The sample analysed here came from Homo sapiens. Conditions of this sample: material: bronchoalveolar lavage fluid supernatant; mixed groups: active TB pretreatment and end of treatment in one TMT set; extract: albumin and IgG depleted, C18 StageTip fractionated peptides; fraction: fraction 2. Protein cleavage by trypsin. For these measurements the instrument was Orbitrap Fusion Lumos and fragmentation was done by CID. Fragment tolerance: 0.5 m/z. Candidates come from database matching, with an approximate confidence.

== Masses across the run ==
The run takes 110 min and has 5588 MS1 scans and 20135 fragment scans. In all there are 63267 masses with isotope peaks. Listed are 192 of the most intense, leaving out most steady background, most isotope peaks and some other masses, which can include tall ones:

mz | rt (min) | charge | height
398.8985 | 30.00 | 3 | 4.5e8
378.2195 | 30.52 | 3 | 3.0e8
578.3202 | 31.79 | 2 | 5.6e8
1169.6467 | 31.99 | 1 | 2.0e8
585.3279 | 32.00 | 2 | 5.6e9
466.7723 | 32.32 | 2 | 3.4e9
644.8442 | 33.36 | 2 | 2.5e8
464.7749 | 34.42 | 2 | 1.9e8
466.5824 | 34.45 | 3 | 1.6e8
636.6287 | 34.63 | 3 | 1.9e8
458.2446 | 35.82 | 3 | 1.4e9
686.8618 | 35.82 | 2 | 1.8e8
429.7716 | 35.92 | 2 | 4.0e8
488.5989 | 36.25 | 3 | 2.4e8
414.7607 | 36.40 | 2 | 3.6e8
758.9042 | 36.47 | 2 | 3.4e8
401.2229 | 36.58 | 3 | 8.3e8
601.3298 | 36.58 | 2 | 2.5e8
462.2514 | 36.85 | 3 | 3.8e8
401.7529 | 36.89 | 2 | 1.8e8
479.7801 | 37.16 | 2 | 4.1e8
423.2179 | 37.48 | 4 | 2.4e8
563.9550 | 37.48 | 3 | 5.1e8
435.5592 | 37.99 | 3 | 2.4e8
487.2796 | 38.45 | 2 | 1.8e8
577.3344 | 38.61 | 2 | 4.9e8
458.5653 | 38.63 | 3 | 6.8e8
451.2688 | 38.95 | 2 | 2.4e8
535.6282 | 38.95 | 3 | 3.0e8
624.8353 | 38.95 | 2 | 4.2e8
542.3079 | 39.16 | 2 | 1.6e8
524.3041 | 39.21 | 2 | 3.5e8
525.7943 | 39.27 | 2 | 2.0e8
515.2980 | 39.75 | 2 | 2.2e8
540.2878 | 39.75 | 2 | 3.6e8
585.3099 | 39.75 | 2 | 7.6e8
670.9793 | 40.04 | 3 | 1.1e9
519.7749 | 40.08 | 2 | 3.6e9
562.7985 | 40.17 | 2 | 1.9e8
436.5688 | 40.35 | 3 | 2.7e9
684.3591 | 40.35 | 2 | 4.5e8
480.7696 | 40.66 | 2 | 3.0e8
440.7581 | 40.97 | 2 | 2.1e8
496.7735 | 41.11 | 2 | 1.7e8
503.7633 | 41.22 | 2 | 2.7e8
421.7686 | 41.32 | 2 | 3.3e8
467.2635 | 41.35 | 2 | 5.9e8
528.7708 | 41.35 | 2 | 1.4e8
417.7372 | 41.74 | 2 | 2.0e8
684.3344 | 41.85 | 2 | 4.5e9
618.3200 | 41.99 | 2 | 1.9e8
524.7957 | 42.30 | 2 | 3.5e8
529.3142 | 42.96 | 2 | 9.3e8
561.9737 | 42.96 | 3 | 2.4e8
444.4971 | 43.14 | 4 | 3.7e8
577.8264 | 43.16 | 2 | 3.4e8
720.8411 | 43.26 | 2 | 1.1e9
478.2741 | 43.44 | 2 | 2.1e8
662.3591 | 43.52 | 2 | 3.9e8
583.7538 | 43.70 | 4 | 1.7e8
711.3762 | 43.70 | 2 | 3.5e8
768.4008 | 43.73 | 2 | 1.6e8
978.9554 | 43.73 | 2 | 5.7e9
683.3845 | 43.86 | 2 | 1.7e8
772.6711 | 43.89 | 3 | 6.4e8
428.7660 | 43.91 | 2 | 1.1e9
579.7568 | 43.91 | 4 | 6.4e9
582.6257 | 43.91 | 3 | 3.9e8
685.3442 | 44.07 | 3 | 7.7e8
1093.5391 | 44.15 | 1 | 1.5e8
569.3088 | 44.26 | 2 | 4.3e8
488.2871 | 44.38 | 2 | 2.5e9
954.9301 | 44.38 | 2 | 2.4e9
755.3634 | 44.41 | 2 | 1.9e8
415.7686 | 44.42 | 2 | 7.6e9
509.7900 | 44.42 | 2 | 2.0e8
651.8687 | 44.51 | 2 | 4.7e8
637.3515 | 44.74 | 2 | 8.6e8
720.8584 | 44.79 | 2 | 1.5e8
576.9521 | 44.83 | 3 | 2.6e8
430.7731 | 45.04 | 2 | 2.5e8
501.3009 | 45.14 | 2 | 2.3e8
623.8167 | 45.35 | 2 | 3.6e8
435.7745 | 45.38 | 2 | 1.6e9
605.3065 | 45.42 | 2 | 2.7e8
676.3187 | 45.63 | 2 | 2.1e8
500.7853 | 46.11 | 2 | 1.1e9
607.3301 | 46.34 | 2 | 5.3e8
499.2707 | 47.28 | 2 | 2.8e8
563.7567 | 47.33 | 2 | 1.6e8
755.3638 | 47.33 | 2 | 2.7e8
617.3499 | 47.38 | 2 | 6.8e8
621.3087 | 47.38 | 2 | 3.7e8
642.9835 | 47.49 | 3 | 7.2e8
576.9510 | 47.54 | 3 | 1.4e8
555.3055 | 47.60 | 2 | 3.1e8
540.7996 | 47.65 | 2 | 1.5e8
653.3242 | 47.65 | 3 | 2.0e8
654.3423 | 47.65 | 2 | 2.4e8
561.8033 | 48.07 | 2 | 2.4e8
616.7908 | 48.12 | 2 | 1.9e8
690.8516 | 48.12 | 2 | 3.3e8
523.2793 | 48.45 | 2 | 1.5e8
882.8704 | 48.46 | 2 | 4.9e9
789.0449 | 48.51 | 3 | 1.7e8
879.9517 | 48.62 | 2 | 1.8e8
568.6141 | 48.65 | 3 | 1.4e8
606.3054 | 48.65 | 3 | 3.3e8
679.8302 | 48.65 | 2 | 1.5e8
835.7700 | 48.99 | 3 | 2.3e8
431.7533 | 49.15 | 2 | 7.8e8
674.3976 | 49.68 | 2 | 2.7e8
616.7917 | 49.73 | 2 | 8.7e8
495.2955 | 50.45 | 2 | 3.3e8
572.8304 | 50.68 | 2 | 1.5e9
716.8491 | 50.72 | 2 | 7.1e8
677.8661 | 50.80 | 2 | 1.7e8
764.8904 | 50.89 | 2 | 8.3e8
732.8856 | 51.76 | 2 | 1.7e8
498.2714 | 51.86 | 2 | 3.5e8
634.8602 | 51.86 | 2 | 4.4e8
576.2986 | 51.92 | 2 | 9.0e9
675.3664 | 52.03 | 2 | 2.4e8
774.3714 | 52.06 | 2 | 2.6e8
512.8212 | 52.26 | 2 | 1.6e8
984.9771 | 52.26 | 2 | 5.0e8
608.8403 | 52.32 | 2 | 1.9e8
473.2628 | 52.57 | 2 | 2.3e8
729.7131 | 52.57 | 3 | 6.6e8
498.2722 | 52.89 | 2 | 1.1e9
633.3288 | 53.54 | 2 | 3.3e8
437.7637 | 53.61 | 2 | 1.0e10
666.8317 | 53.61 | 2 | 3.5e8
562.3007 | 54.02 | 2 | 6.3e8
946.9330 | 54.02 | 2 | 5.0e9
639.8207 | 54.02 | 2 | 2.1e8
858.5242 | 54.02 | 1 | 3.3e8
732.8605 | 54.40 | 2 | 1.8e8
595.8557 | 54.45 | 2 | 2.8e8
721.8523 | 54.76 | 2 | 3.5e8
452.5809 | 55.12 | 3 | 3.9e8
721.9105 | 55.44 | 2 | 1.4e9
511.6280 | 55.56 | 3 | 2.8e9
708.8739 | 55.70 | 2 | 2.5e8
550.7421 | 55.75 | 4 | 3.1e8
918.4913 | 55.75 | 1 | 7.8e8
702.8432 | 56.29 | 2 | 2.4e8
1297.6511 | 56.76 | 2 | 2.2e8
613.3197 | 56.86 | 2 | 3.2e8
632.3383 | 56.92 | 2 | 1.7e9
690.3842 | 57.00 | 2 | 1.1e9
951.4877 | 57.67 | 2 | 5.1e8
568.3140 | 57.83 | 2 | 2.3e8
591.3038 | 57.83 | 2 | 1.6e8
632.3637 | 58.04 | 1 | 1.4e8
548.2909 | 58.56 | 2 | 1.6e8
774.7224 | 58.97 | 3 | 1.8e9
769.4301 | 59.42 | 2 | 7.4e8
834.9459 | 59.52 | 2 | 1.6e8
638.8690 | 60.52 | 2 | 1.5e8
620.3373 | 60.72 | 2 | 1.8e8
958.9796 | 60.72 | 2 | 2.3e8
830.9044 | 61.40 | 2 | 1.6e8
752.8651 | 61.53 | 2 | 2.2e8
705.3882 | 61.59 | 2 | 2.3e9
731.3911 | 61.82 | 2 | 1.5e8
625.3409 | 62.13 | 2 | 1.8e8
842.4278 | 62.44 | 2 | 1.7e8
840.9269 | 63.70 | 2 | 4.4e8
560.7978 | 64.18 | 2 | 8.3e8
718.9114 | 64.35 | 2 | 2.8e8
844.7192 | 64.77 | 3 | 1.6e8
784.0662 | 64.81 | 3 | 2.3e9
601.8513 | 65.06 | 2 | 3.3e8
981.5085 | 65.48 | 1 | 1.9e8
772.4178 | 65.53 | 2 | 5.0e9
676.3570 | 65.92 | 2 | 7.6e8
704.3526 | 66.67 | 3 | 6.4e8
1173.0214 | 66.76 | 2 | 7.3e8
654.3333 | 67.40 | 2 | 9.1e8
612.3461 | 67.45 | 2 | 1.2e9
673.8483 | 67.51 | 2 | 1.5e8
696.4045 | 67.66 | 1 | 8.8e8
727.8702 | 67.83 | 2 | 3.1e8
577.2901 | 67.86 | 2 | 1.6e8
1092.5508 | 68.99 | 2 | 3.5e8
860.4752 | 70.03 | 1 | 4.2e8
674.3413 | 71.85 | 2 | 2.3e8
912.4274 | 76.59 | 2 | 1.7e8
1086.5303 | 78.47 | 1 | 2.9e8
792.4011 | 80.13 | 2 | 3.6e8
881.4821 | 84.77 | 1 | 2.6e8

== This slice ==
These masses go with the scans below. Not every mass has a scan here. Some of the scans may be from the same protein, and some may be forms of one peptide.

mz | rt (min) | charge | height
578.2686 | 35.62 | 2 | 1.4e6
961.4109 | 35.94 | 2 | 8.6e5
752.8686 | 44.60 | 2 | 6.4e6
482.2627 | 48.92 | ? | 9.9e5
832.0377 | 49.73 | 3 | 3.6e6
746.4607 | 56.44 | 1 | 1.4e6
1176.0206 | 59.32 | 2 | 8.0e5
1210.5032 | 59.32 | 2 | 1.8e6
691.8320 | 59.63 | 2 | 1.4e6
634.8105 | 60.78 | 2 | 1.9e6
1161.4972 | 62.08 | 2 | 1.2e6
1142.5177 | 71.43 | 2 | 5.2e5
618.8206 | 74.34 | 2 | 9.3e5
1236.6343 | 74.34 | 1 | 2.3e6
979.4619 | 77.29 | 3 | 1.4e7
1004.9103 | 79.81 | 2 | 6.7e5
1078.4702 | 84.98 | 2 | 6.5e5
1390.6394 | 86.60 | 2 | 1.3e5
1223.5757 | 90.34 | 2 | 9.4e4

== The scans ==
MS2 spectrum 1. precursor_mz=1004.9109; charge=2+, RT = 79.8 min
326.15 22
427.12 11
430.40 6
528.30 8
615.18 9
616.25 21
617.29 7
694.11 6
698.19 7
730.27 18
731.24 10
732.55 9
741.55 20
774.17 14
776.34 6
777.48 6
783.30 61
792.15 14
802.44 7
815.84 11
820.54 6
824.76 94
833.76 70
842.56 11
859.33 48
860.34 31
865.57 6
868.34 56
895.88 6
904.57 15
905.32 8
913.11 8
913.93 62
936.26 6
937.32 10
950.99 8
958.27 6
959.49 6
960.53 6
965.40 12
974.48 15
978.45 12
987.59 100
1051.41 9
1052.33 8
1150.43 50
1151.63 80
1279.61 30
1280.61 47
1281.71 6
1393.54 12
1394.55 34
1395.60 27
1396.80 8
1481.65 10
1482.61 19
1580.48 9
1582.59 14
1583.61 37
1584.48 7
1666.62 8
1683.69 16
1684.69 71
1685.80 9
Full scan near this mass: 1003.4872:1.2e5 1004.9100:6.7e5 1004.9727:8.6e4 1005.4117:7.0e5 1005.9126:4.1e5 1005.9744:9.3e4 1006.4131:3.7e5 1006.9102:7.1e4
Peptide: [TMT6plex]-SLGEC[Carbamidomethyl]C[Carbamidomethyl]DVEDSTTC[Carbamidomethyl]F [99%]
Protein: Vitamin D-binding protein (GC, P02774)
Peak labels: 1150.43 b8; 859.33 y7; 1394.55 b10; 860.34 y7 isotope; 1279.61 b9; 1395.60 b10 isotope; 326.15 y2; 616.25 b4; 730.27 y6; 1683.69 b13; 1582.59 b12; 1393.54 y11; 427.12 y3; 731.24 y6 isotope; 1481.65 b11; 615.18 y5; 1051.41 b7; 1666.62 b13-NH3; 528.30 y4; 617.29 b4 isotope; 936.26 b6; 776.34 b5; 430.40 b2; 958.27 y8

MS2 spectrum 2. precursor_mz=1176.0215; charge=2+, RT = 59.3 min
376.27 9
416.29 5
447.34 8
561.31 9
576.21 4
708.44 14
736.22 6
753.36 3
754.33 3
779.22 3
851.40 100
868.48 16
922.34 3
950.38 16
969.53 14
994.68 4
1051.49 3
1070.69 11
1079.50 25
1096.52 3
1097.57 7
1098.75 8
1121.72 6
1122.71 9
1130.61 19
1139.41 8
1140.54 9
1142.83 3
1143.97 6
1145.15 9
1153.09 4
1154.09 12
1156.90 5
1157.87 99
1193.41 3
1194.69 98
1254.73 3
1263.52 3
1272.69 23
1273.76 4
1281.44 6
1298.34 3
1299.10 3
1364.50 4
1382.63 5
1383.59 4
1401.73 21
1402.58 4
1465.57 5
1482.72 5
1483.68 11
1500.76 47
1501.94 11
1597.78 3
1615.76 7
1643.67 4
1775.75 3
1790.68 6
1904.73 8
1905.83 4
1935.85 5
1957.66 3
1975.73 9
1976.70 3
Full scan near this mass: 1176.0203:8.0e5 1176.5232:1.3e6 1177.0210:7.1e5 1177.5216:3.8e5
Peptide: [TMT6plex]-GEC[Carbamidomethyl]C[Carbamidomethyl]DVEDSTTC[Carbamidomethyl]FNAK[TMT6plex] [99%]
Protein: Vitamin D-binding protein (GC, P02774)
Peak labels: 851.40 b5; 1194.69 b8; 1500.76 y11; 1079.50 b7; 1272.69 y9; 1401.73 y10; 950.38 b6; 868.48 y5; 708.44 y4; 969.53 y6; 1501.94 y11 isotope; 1483.68 b11 or y11-NH3; 1070.69 y7; 376.27 y1; 561.31 y3; 1975.73 b15; 1140.54 y8-NH3; 1904.73 b14; 447.34 y2; 1615.76 y12; 1790.68 b13; 1281.44 b9; 736.22 b4; 1382.63 b10; 1482.72 y11-H2O; 1465.57 b11-H2O; 416.29 b2; 1935.85 y14; 1402.58 y10 isotope; 1643.67 b12; 1364.50 b10-H2O; 576.21 b3; 1273.76 y9 isotope; 1905.83 b14 isotope; 922.34 a6; 1775.75 y13; 1254.73 y9-H2O; 1957.66 b15-H2O; 1263.52 b9-H2O; 1976.70 b15 isotope; 1597.78 y12-H2O; 1051.49 a7

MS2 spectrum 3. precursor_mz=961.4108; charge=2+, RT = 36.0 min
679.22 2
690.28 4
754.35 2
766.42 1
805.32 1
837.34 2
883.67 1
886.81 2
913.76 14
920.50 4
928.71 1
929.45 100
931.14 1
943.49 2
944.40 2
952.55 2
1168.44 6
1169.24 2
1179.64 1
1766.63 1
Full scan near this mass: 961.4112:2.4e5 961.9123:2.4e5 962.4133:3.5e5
Peptide: [TMT6plex]-C[Carbamidomethyl]C[Carbamidomethyl]ESASEDC[Carbamidomethyl]M[Oxidation]AK[TMT6plex] [90%]
Protein: Vitamin D-binding protein (GC, P02774)
Peak labels: 1168.44 b8; 754.35 y4; 837.34 b5; 1169.24 b8 isotope

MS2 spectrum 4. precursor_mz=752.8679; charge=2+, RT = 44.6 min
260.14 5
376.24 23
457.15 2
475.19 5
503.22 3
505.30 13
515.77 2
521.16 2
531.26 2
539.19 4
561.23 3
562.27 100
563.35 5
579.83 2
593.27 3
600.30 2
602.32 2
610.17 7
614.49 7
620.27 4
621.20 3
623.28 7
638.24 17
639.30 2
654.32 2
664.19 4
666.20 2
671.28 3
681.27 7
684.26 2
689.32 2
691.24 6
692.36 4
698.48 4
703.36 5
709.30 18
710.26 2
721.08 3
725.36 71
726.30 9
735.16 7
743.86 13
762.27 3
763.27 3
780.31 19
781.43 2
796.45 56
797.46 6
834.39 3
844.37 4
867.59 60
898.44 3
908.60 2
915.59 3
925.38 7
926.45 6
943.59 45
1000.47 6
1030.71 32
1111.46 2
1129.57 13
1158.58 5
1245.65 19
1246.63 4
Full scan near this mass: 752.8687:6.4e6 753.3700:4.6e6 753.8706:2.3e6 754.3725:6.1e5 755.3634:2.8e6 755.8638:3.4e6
Peptide: VC[Carbamidomethyl]SQYAAYGEK[TMT6plex] [99%]
Protein: Vitamin D-binding protein (GC, P02774)
Peak labels: 562.27 y3; 725.36 y4; 867.59 y6; 796.45 y5; 943.59 b8; 1030.71 y7; 376.24 y1; 780.31 b7; 1245.65 y9; 709.30 b6; 638.24 b5; 1129.57 b10; 743.86 prec-H2O++; 505.30 y2; 726.30 y4 isotope; 623.28 y9++; 681.27 a6; 925.38 b8-H2O; 797.46 y5 isotope; 1000.47 b9; 691.24 b6-H2O; 1158.58 y8; 703.36 y10++; 260.14 b2; 563.35 y3 isotope; 475.19 b4; 620.27 b5-H2O; 1246.63 y9 isotope; 762.27 b7-H2O; 457.15 b4-H2O; 579.83 y8++; 639.30 b5 isotope; 781.43 b7 isotope; 710.26 b6 isotope; 515.77 y7++; 1111.46 b10-H2O

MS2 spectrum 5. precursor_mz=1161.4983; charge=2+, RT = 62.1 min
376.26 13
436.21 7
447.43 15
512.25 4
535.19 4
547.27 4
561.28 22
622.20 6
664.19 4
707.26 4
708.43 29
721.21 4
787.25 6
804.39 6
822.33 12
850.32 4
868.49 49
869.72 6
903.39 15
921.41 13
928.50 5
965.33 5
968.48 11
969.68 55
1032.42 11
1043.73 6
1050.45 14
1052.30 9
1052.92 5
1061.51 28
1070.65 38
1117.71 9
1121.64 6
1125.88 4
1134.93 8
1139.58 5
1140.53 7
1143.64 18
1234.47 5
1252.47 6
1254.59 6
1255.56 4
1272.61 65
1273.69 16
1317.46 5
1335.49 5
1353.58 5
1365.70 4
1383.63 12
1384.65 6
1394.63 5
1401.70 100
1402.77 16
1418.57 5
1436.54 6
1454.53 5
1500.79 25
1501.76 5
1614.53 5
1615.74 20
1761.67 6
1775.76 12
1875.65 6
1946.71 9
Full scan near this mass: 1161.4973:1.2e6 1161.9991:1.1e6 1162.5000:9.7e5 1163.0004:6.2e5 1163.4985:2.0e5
Against scan 2, the neutral mass is about 29.05 Da lighter. Shared peaks include scan 2's y5, y6, y7, y9, y10, y11, y12 and y13. Shifted by that mass: that scan's b3 to 547.27 (b5 here), b4 to 707.26 (b6 here), b5 to 822.33 (b7 here), b6 to 921.41 (b8 here), b7 to 1050.45 (b9 here).
Peptide: SLGEC[Carbamidomethyl]C[Carbamidomethyl]DVEDSTTC[Carbamidomethyl]FNAK[TMT6plex] [99%]
Protein: Vitamin D-binding protein (GC, P02774)
Peak labels: 1401.70 y10; 1272.61 y9; 969.68 y6; 868.49 y5; 1070.65 y7; 708.43 y4; 1061.51 y16++; 1500.79 y11; 561.28 y3; 1615.74 y12; 1273.69 y9 isotope; 1402.77 y10 isotope; 447.43 y2; 903.39 b8-H2O; 1050.45 b9; 376.26 y1; 921.41 b8; 1383.63 y10-H2O; 1775.76 y13; 822.33 b7; 968.48 y14++; 1032.42 b9-H2O; 1946.71 b17; 1140.53 y8-NH3; 1436.54 b13-H2O; 1761.67 b15; 1252.47 b11; 1254.59 y9-H2O; 804.39 b7-H2O; 1875.65 b16; 1139.58 y8-H2O; 1353.58 b12; 1234.47 b11-H2O; 1614.53 b14; 1454.53 b13; 1501.76 y11 isotope; 1335.49 b12-H2O; 547.27 b5; 707.26 b6

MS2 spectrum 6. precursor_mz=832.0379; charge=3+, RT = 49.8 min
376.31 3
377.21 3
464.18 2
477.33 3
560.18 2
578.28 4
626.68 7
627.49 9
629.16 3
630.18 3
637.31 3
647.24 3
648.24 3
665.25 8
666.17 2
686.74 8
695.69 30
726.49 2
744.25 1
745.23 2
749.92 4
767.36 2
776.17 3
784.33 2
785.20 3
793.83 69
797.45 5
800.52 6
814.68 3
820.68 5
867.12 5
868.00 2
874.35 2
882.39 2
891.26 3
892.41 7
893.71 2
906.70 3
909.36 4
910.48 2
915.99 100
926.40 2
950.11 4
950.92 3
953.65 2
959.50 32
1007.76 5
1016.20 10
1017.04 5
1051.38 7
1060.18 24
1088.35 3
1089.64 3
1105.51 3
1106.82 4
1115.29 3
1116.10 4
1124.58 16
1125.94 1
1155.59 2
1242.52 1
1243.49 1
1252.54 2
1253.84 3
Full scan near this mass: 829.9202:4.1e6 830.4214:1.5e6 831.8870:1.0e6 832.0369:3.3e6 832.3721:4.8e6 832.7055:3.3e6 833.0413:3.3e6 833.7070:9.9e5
Peptide: SC[Carbamidomethyl]ESNSPFPVHPGTAEC[Carbamidomethyl]C[Carbamidomethyl]TK[TMT6plex] [99%]
Protein: Vitamin D-binding protein (GC, P02774)
Peak labels: 793.83 y12++; 695.69 y10++; 1060.18 b19++; 1016.20 y16++; 665.25 b6; 892.41 b8-NH3; 797.45 y4; 867.12 y13++; 909.36 b8; 648.24 b6-NH3; 647.24 b6-H2O; 376.31 y1; 1105.51 b10; 477.33 y2; 666.17 b6 isotope; 926.40 y5; 1252.54 y9; 910.48 b8 isotope; 1242.52 b11

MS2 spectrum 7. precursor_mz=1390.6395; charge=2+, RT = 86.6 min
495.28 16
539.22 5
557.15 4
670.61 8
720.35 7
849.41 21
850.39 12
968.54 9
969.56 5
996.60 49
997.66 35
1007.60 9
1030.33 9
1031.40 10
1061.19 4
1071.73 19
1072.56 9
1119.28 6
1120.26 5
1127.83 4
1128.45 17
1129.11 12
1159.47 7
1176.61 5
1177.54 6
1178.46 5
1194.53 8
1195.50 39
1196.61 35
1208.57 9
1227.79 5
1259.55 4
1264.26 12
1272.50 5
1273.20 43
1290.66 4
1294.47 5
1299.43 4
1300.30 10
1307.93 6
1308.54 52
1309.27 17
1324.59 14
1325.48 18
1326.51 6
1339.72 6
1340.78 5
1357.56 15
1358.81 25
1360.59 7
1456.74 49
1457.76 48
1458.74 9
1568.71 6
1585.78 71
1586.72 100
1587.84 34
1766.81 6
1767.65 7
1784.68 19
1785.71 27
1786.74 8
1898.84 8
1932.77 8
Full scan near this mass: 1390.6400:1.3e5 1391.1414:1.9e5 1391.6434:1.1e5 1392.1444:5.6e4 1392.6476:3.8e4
Peptide: [TMT6plex]-HQPQEFPTYVEPTNDEIC[Carbamidomethyl]EAF [99%]
Protein: Vitamin D-binding protein (GC, P02774)
Peak labels: 1586.72 y13; 1585.78 b11; 1308.54 b20++; 1456.74 b10; 996.60 b6; 1457.76 b10 isotope; 1195.50 y10; 1196.61 y10 isotope; 997.66 b6 isotope; 1587.84 y13 isotope; 849.41 b5; 1784.68 y15; 1071.73 b16++; 495.28 b2; 1357.56 b9; 1324.59 y11; 850.39 b5 isotope; 968.54 a6; 1194.53 b8; 1767.65 y15-NH3; 720.35 b4; 1339.72 b9-H2O; 1176.61 b8-H2O

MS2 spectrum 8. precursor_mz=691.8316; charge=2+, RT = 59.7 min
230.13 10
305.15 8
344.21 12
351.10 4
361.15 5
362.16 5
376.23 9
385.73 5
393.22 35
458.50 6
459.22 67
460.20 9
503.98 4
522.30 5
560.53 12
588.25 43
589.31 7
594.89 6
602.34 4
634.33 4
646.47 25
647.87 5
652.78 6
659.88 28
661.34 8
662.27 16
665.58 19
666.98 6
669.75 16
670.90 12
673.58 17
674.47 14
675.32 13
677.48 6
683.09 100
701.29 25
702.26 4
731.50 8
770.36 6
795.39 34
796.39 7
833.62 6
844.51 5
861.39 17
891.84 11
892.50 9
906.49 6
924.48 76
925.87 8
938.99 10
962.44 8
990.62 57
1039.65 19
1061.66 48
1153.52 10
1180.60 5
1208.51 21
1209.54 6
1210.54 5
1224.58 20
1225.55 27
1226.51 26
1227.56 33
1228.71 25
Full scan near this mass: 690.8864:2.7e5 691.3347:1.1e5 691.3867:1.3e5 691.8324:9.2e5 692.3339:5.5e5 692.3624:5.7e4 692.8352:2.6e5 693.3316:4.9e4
Peptide: [TMT6plex]-NDEIC[Carbamidomethyl]EAFR [99%]
Protein: Vitamin D-binding protein (GC, P02774)
Peak labels: 683.09 prec-H2O++; 924.48 y7; 459.22 b2; 990.62 b6; 1061.66 b7; 588.25 b3; 393.22 y3; 795.39 y6; 701.29 b4; 1208.51 b8; 861.39 b5; 344.21 b1; 376.23 y3-NH3; 460.20 b2 isotope; 962.44 a6; 305.15 y2-NH3; 589.31 b3 isotope; 796.39 y6 isotope; 906.49 y7-H2O; 1209.54 b8 isotope; 522.30 y4; 1180.60 a8; 702.26 b4 isotope

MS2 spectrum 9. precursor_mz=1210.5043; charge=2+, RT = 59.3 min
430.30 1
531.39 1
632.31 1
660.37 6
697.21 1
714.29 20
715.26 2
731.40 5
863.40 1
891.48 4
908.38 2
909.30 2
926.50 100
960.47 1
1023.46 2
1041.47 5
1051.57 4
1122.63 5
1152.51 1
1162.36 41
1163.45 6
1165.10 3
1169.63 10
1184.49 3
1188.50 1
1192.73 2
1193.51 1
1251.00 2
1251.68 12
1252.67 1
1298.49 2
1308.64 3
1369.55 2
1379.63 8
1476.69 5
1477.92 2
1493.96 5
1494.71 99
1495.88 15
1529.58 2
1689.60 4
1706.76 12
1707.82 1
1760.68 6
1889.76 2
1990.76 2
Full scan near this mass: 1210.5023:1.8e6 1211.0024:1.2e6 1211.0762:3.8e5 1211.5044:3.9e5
Peptide: [TMT6plex]-SLTEAC[Carbamidomethyl]C[Carbamidomethyl]AEGADPDC[Carbamidomethyl]YDTR [99%]
Protein: Vitamin D-binding protein (GC, P02774)
Peak labels: 926.50 y7; 1494.71 b12; 714.29 y5; 1495.88 b12 isotope; 1251.68 b9; 1706.76 b14; 1169.63 y10; 1379.63 b11; 660.37 b4; 1760.68 y15; 1476.69 b12-H2O; 1122.63 b8; 1041.47 y8; 731.40 b5; 891.48 b6; 1689.60 y14; 1051.57 b7; 1308.64 b10; 1529.58 y13; 908.38 y7-H2O; 1298.49 y11; 715.26 y5 isotope; 531.39 b3; 430.30 b2; 1152.51 y10-NH3; 1707.82 b14 isotope; 1252.67 b9 isotope

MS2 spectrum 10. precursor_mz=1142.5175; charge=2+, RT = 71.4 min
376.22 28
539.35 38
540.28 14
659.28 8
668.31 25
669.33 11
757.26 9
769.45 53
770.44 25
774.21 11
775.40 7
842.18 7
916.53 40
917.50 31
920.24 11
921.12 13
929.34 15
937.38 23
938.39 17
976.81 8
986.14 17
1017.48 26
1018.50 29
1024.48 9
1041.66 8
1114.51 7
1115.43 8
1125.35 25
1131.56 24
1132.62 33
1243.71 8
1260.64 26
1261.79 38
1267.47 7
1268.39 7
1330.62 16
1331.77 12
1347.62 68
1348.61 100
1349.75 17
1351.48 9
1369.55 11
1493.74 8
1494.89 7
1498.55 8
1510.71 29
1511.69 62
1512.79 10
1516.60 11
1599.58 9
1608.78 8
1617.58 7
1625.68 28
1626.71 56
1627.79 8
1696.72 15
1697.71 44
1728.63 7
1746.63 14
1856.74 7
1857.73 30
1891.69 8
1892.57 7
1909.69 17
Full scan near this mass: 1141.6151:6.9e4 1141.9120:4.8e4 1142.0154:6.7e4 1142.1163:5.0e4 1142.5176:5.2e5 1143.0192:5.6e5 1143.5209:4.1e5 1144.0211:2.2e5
Peptide: GQELC[Carbamidomethyl]ADYSENTFTEYK[TMT6plex] [99%]
Protein: Vitamin D-binding protein (GC, P02774)
Peak labels: 1347.62 y9; 769.45 y4; 916.53 y5; 539.35 y2; 1510.71 y10; 376.22 y1; 1625.68 y11; 1260.64 y8; 1017.48 y6; 770.44 y4 isotope; 668.31 y3; 1131.56 y7; 937.38 b8; 938.39 b8 isotope; 1330.62 y9-NH3; 1696.72 y12; 540.28 y2 isotope; 1331.77 y9-NH3 isotope; 774.21 b7; 669.33 y3 isotope; 1024.48 b9; 757.26 b7-NH3; 1351.48 b12-NH3; 1599.58 b14-NH3; 1608.78 y11-NH3; 1498.55 b13-NH3; 659.28 b6; 1493.74 y10-NH3; 1243.71 y8-NH3; 1891.69 b16-NH3; 1728.63 b15-NH3; 1856.74 y13; 1267.47 b11; 1892.57 b16-NH3 isotope; 1114.51 y7-NH3; 775.40 b7 isotope; 1494.89 y10-NH3 isotope; 1268.39 b11 isotope

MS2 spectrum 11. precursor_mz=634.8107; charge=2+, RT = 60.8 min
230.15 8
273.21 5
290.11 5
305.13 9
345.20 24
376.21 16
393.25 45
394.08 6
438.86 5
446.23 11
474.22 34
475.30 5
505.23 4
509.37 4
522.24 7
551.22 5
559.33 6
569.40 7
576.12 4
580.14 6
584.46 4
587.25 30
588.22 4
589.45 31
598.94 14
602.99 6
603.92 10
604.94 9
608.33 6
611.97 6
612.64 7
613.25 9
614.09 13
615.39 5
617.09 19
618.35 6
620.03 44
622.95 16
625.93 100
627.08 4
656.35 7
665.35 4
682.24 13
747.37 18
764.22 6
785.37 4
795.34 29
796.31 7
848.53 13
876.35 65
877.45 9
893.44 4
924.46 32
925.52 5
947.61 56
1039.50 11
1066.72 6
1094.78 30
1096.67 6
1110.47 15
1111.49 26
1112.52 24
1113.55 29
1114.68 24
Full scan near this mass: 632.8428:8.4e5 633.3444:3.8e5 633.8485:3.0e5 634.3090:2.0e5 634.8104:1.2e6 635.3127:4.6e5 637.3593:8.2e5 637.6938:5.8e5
Compared with scan 8, this peptide measures about 114.04 Da lighter. Recurring here: scan 8's y3, y4, y6 and y7. Shifted by that mass: scan 8's b2 to 345.20 (b1 here), b3 to 474.22 (b2 here), b4 to 587.25 (b3 here), b5 to 747.37 (b4 here), b6 to 876.35 (b5 here).
Peptide: [TMT6plex]-DEIC[Carbamidomethyl]EAFR [99%]
Protein: Vitamin D-binding protein (GC, P02774)
Peak labels: 625.93 prec-H2O++; 876.35 b5; 947.61 b6; 393.25 y3; 474.22 b2; 924.46 y7; 587.25 b3; 795.34 y6; 345.20 b1; 747.37 b4; 376.21 y3-NH3; 682.24 y5; 446.23 a2; 877.45 b5 isotope; 305.13 y2-NH3; 569.40 b3-H2O; 796.31 y6 isotope; 522.24 y4; 394.08 y3 isotope; 559.33 a3; 925.52 y7 isotope; 475.30 b2 isotope; 505.23 y4-NH3; 588.22 b3 isotope; 665.35 y5-NH3

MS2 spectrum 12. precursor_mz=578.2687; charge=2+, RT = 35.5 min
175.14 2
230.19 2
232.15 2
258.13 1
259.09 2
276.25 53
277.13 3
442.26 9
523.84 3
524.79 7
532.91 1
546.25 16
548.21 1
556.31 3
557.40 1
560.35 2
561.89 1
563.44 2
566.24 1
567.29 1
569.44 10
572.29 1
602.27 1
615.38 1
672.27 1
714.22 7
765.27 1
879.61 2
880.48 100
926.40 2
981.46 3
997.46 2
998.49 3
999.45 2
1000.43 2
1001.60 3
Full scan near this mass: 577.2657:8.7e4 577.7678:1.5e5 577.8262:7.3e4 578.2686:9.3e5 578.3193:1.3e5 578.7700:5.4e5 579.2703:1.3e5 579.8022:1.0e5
Peptide: [TMT6plex]-PDC[Carbamidomethyl]YDTR [98%]
Protein: Vitamin D-binding protein (GC, P02774)
Peak labels: 880.48 b5; 276.25 y2; 569.44 prec-H2O++; 442.26 b2; 714.22 y5; 981.46 b6; 259.09 y2-NH3; 175.14 y1; 602.27 b3

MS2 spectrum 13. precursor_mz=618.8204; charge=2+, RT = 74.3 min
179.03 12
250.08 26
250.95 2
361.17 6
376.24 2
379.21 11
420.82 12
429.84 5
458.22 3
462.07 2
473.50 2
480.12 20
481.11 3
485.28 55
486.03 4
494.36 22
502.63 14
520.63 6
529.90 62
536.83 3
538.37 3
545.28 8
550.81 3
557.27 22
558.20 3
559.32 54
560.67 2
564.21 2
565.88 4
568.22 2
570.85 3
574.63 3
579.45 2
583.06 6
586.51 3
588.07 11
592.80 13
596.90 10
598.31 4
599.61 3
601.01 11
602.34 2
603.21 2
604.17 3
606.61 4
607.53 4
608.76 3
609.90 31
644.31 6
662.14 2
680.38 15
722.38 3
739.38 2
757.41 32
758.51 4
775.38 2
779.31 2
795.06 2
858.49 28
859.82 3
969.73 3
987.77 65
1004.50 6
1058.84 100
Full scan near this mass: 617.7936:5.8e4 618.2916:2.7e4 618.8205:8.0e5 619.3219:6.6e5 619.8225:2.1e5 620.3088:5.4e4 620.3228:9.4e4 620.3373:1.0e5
Peptide: [TMT6plex]-EVVSLTEAC[Carbamidomethyl] [99%]
Protein: Vitamin D-binding protein (GC, P02774)
Peak labels: 1058.84 b8; 987.77 b7; 757.41 b5; 609.90 prec-H2O++; 858.49 b6; 250.08 y2; 557.27 b3; 480.12 y4; 680.38 y6; 179.03 y1; 379.21 y3; 361.17 y3-H2O; 644.31 b4; 758.51 b5 isotope; 458.22 b2; 558.20 b3 isotope; 481.11 y4 isotope; 739.38 b5-H2O; 779.31 y7; 462.07 y4-H2O

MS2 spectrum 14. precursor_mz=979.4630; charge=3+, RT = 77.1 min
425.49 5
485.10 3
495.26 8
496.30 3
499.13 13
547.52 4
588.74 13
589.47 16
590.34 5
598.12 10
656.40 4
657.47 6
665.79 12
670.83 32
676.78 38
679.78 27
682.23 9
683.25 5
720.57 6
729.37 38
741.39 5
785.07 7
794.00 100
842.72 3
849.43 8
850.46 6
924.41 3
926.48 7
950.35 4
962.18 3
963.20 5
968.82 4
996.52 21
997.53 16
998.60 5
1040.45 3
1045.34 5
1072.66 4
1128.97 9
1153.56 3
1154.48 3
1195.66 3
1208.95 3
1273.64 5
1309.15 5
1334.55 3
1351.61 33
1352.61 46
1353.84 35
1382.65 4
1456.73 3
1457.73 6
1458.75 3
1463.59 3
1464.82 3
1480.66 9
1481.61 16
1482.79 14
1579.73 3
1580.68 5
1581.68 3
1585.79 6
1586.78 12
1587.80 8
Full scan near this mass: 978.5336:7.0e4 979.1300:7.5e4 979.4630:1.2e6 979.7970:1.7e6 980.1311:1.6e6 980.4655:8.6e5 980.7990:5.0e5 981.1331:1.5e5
Compared with scan 7, this peptide measures about 156.10 Da heavier. Shared peaks include scan 7's b2, b5, b6, b10 and b11. Moved by the same mass: that scan's y10 to 1351.61 (y11 here), y11 to 1480.66 (y12 here).
Peptide: [TMT6plex]-HQPQEFPTYVEPTNDEIC[Carbamidomethyl]EAFR [99%]
Protein: Vitamin D-binding protein (GC, P02774)
Peak labels: 676.78 y11++; 729.37 b10++; 1351.61 y11; 679.78 b9++; 996.52 b6; 997.53 b6 isotope; 499.13 b6++; 598.12 b8++; 1480.66 y12; 682.23 y5; 495.26 b2; 849.43 b5; 1585.79 b11; 850.46 b5 isotope; 496.30 b2 isotope; 1456.73 b10; 924.41 y7; 1334.55 y11-NH3; 1153.56 y9; 1463.59 y12-NH3; 1579.73 y13

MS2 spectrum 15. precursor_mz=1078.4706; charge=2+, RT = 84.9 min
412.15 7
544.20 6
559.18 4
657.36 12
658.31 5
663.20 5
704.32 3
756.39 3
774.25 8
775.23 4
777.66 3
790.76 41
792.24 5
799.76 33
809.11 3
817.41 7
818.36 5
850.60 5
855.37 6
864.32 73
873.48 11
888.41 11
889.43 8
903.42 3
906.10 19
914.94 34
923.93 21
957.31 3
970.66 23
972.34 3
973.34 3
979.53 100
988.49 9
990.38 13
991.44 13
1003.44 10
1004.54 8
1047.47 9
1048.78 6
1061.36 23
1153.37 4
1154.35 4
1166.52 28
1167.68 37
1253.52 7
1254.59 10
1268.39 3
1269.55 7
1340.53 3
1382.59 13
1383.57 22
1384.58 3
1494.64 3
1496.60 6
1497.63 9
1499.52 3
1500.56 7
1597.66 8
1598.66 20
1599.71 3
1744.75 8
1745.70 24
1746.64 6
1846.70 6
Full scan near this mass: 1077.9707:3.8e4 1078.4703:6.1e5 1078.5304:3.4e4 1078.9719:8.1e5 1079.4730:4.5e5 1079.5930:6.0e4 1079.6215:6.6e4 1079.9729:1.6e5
Peptide: [TMT6plex]-GQELC[Carbamidomethyl]ADYSENTFTEY [99%]
Protein: Vitamin D-binding protein (GC, P02774)
Peak labels: 1166.52 b8; 990.38 y8; 1382.59 b10; 657.36 b4; 888.41 b6; 1003.44 b7; 1004.54 b7 isotope; 1597.66 b12; 774.25 y6; 1744.75 b13; 412.15 y3; 817.41 b5; 1253.52 b9; 1496.60 b11; 544.20 b3; 658.31 b4 isotope; 775.23 y6 isotope; 559.18 y4; 1153.37 y9; 903.42 y7; 973.34 y8-NH3; 756.39 y6-H2O; 972.34 y8-H2O; 1499.52 y12; 1268.39 y10

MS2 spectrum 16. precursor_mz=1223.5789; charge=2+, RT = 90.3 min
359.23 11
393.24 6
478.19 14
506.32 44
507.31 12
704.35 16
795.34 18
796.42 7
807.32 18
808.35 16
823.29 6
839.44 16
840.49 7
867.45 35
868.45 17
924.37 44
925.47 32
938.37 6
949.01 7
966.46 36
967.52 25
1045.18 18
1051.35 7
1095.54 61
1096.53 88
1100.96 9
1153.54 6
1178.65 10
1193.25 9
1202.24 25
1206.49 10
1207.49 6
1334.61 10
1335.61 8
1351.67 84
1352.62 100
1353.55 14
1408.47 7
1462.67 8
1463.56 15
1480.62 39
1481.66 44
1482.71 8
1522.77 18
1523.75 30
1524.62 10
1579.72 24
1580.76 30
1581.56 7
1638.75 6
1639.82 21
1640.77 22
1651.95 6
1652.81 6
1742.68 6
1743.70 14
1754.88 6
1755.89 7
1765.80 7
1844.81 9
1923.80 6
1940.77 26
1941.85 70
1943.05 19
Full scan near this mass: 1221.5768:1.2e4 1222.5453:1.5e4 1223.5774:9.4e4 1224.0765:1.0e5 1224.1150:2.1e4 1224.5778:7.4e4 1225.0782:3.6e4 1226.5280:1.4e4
Relative to scan 14, the neutral mass is about 490.22 Da lighter. Shared peaks include scan 14's y7, y9, y11, y12 and y13. Shifted by that mass: that scan's b5 to 359.23 (b1 here), b6 to 506.32 (b2 here), b10 to 966.46 (b6 here), b11 to 1095.54 (b7 here).
Peptide: [TMT6plex]-EFPTYVEPTNDEIC[Carbamidomethyl]EAFR [99%]
Protein: Vitamin D-binding protein (GC, P02774)
Peak labels: 1351.67 y11; 1095.54 b7; 924.37 y7; 1481.66 y12 isotope; 506.32 b2; 1480.62 y12; 966.46 b6; 867.45 b5; 925.47 y7 isotope; 1940.77 y16; 967.52 b6 isotope; 1579.72 y13; 795.34 y6; 1522.77 b11; 868.45 b5 isotope; 839.44 a5; 704.35 b4; 1463.56 y12-NH3; 478.19 a2; 507.31 b2 isotope; 359.23 b1; 1334.61 y11-NH3; 1462.67 y12-H2O; 1335.61 y11-NH3 isotope; 796.42 y6 isotope; 1742.68 y14; 938.37 a6; 1923.80 y16-NH3; 1153.54 y9; 393.24 y3; 1652.81 b12 isotope; 1651.95 b12

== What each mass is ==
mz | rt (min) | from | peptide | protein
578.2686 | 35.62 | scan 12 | [TMT6plex]-PDC[Carbamidomethyl]YDTR | GC
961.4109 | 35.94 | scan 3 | [TMT6plex]-C[Carbamidomethyl]C[Carbamidomethyl]ESASEDC[Carbamidomethyl]M[Oxidation]AK[TMT6plex] | GC
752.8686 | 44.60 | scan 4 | VC[Carbamidomethyl]SQYAAYGEK[TMT6plex] | GC
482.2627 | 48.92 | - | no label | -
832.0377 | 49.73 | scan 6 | SC[Carbamidomethyl]ESNSPFPVHPGTAEC[Carbamidomethyl]C[Carbamidomethyl]TK[TMT6plex] | GC
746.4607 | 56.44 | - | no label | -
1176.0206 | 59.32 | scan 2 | [TMT6plex]-GEC[Carbamidomethyl]C[Carbamidomethyl]DVEDSTTC[Carbamidomethyl]FNAK[TMT6plex] | GC
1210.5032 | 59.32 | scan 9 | [TMT6plex]-SLTEAC[Carbamidomethyl]C[Carbamidomethyl]AEGADPDC[Carbamidomethyl]YDTR | GC
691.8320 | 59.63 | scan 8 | [TMT6plex]-NDEIC[Carbamidomethyl]EAFR | GC
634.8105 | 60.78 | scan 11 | [TMT6plex]-DEIC[Carbamidomethyl]EAFR | GC
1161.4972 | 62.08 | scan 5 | SLGEC[Carbamidomethyl]C[Carbamidomethyl]DVEDSTTC[Carbamidomethyl]FNAK[TMT6plex] | GC
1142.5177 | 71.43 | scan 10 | GQELC[Carbamidomethyl]ADYSENTFTEYK[TMT6plex] | GC
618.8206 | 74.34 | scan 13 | [TMT6plex]-EVVSLTEAC[Carbamidomethyl] | GC
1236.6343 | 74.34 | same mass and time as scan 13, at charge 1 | [TMT6plex]-EVVSLTEAC[Carbamidomethyl] | GC
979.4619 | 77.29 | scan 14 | [TMT6plex]-HQPQEFPTYVEPTNDEIC[Carbamidomethyl]EAFR | GC
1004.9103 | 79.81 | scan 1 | [TMT6plex]-SLGEC[Carbamidomethyl]C[Carbamidomethyl]DVEDSTTC[Carbamidomethyl]F | GC
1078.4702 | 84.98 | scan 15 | [TMT6plex]-GQELC[Carbamidomethyl]ADYSENTFTEY | GC
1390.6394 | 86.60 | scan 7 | [TMT6plex]-HQPQEFPTYVEPTNDEIC[Carbamidomethyl]EAF | GC
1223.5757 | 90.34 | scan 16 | [TMT6plex]-EFPTYVEPTNDEIC[Carbamidomethyl]EAFR | GC

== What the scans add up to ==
- Scans 1, 2, 3, 4, 5, 6, 7, 8, 9, 10, 11, 12, 13, 14, 15 and 16: 16 peptides of Vitamin D-binding protein (GC, P02774). These scans cover residues 66-87, 95-114, 128-149, 219-229, 265-276, 371-388 and 403-419 of its 474 residues.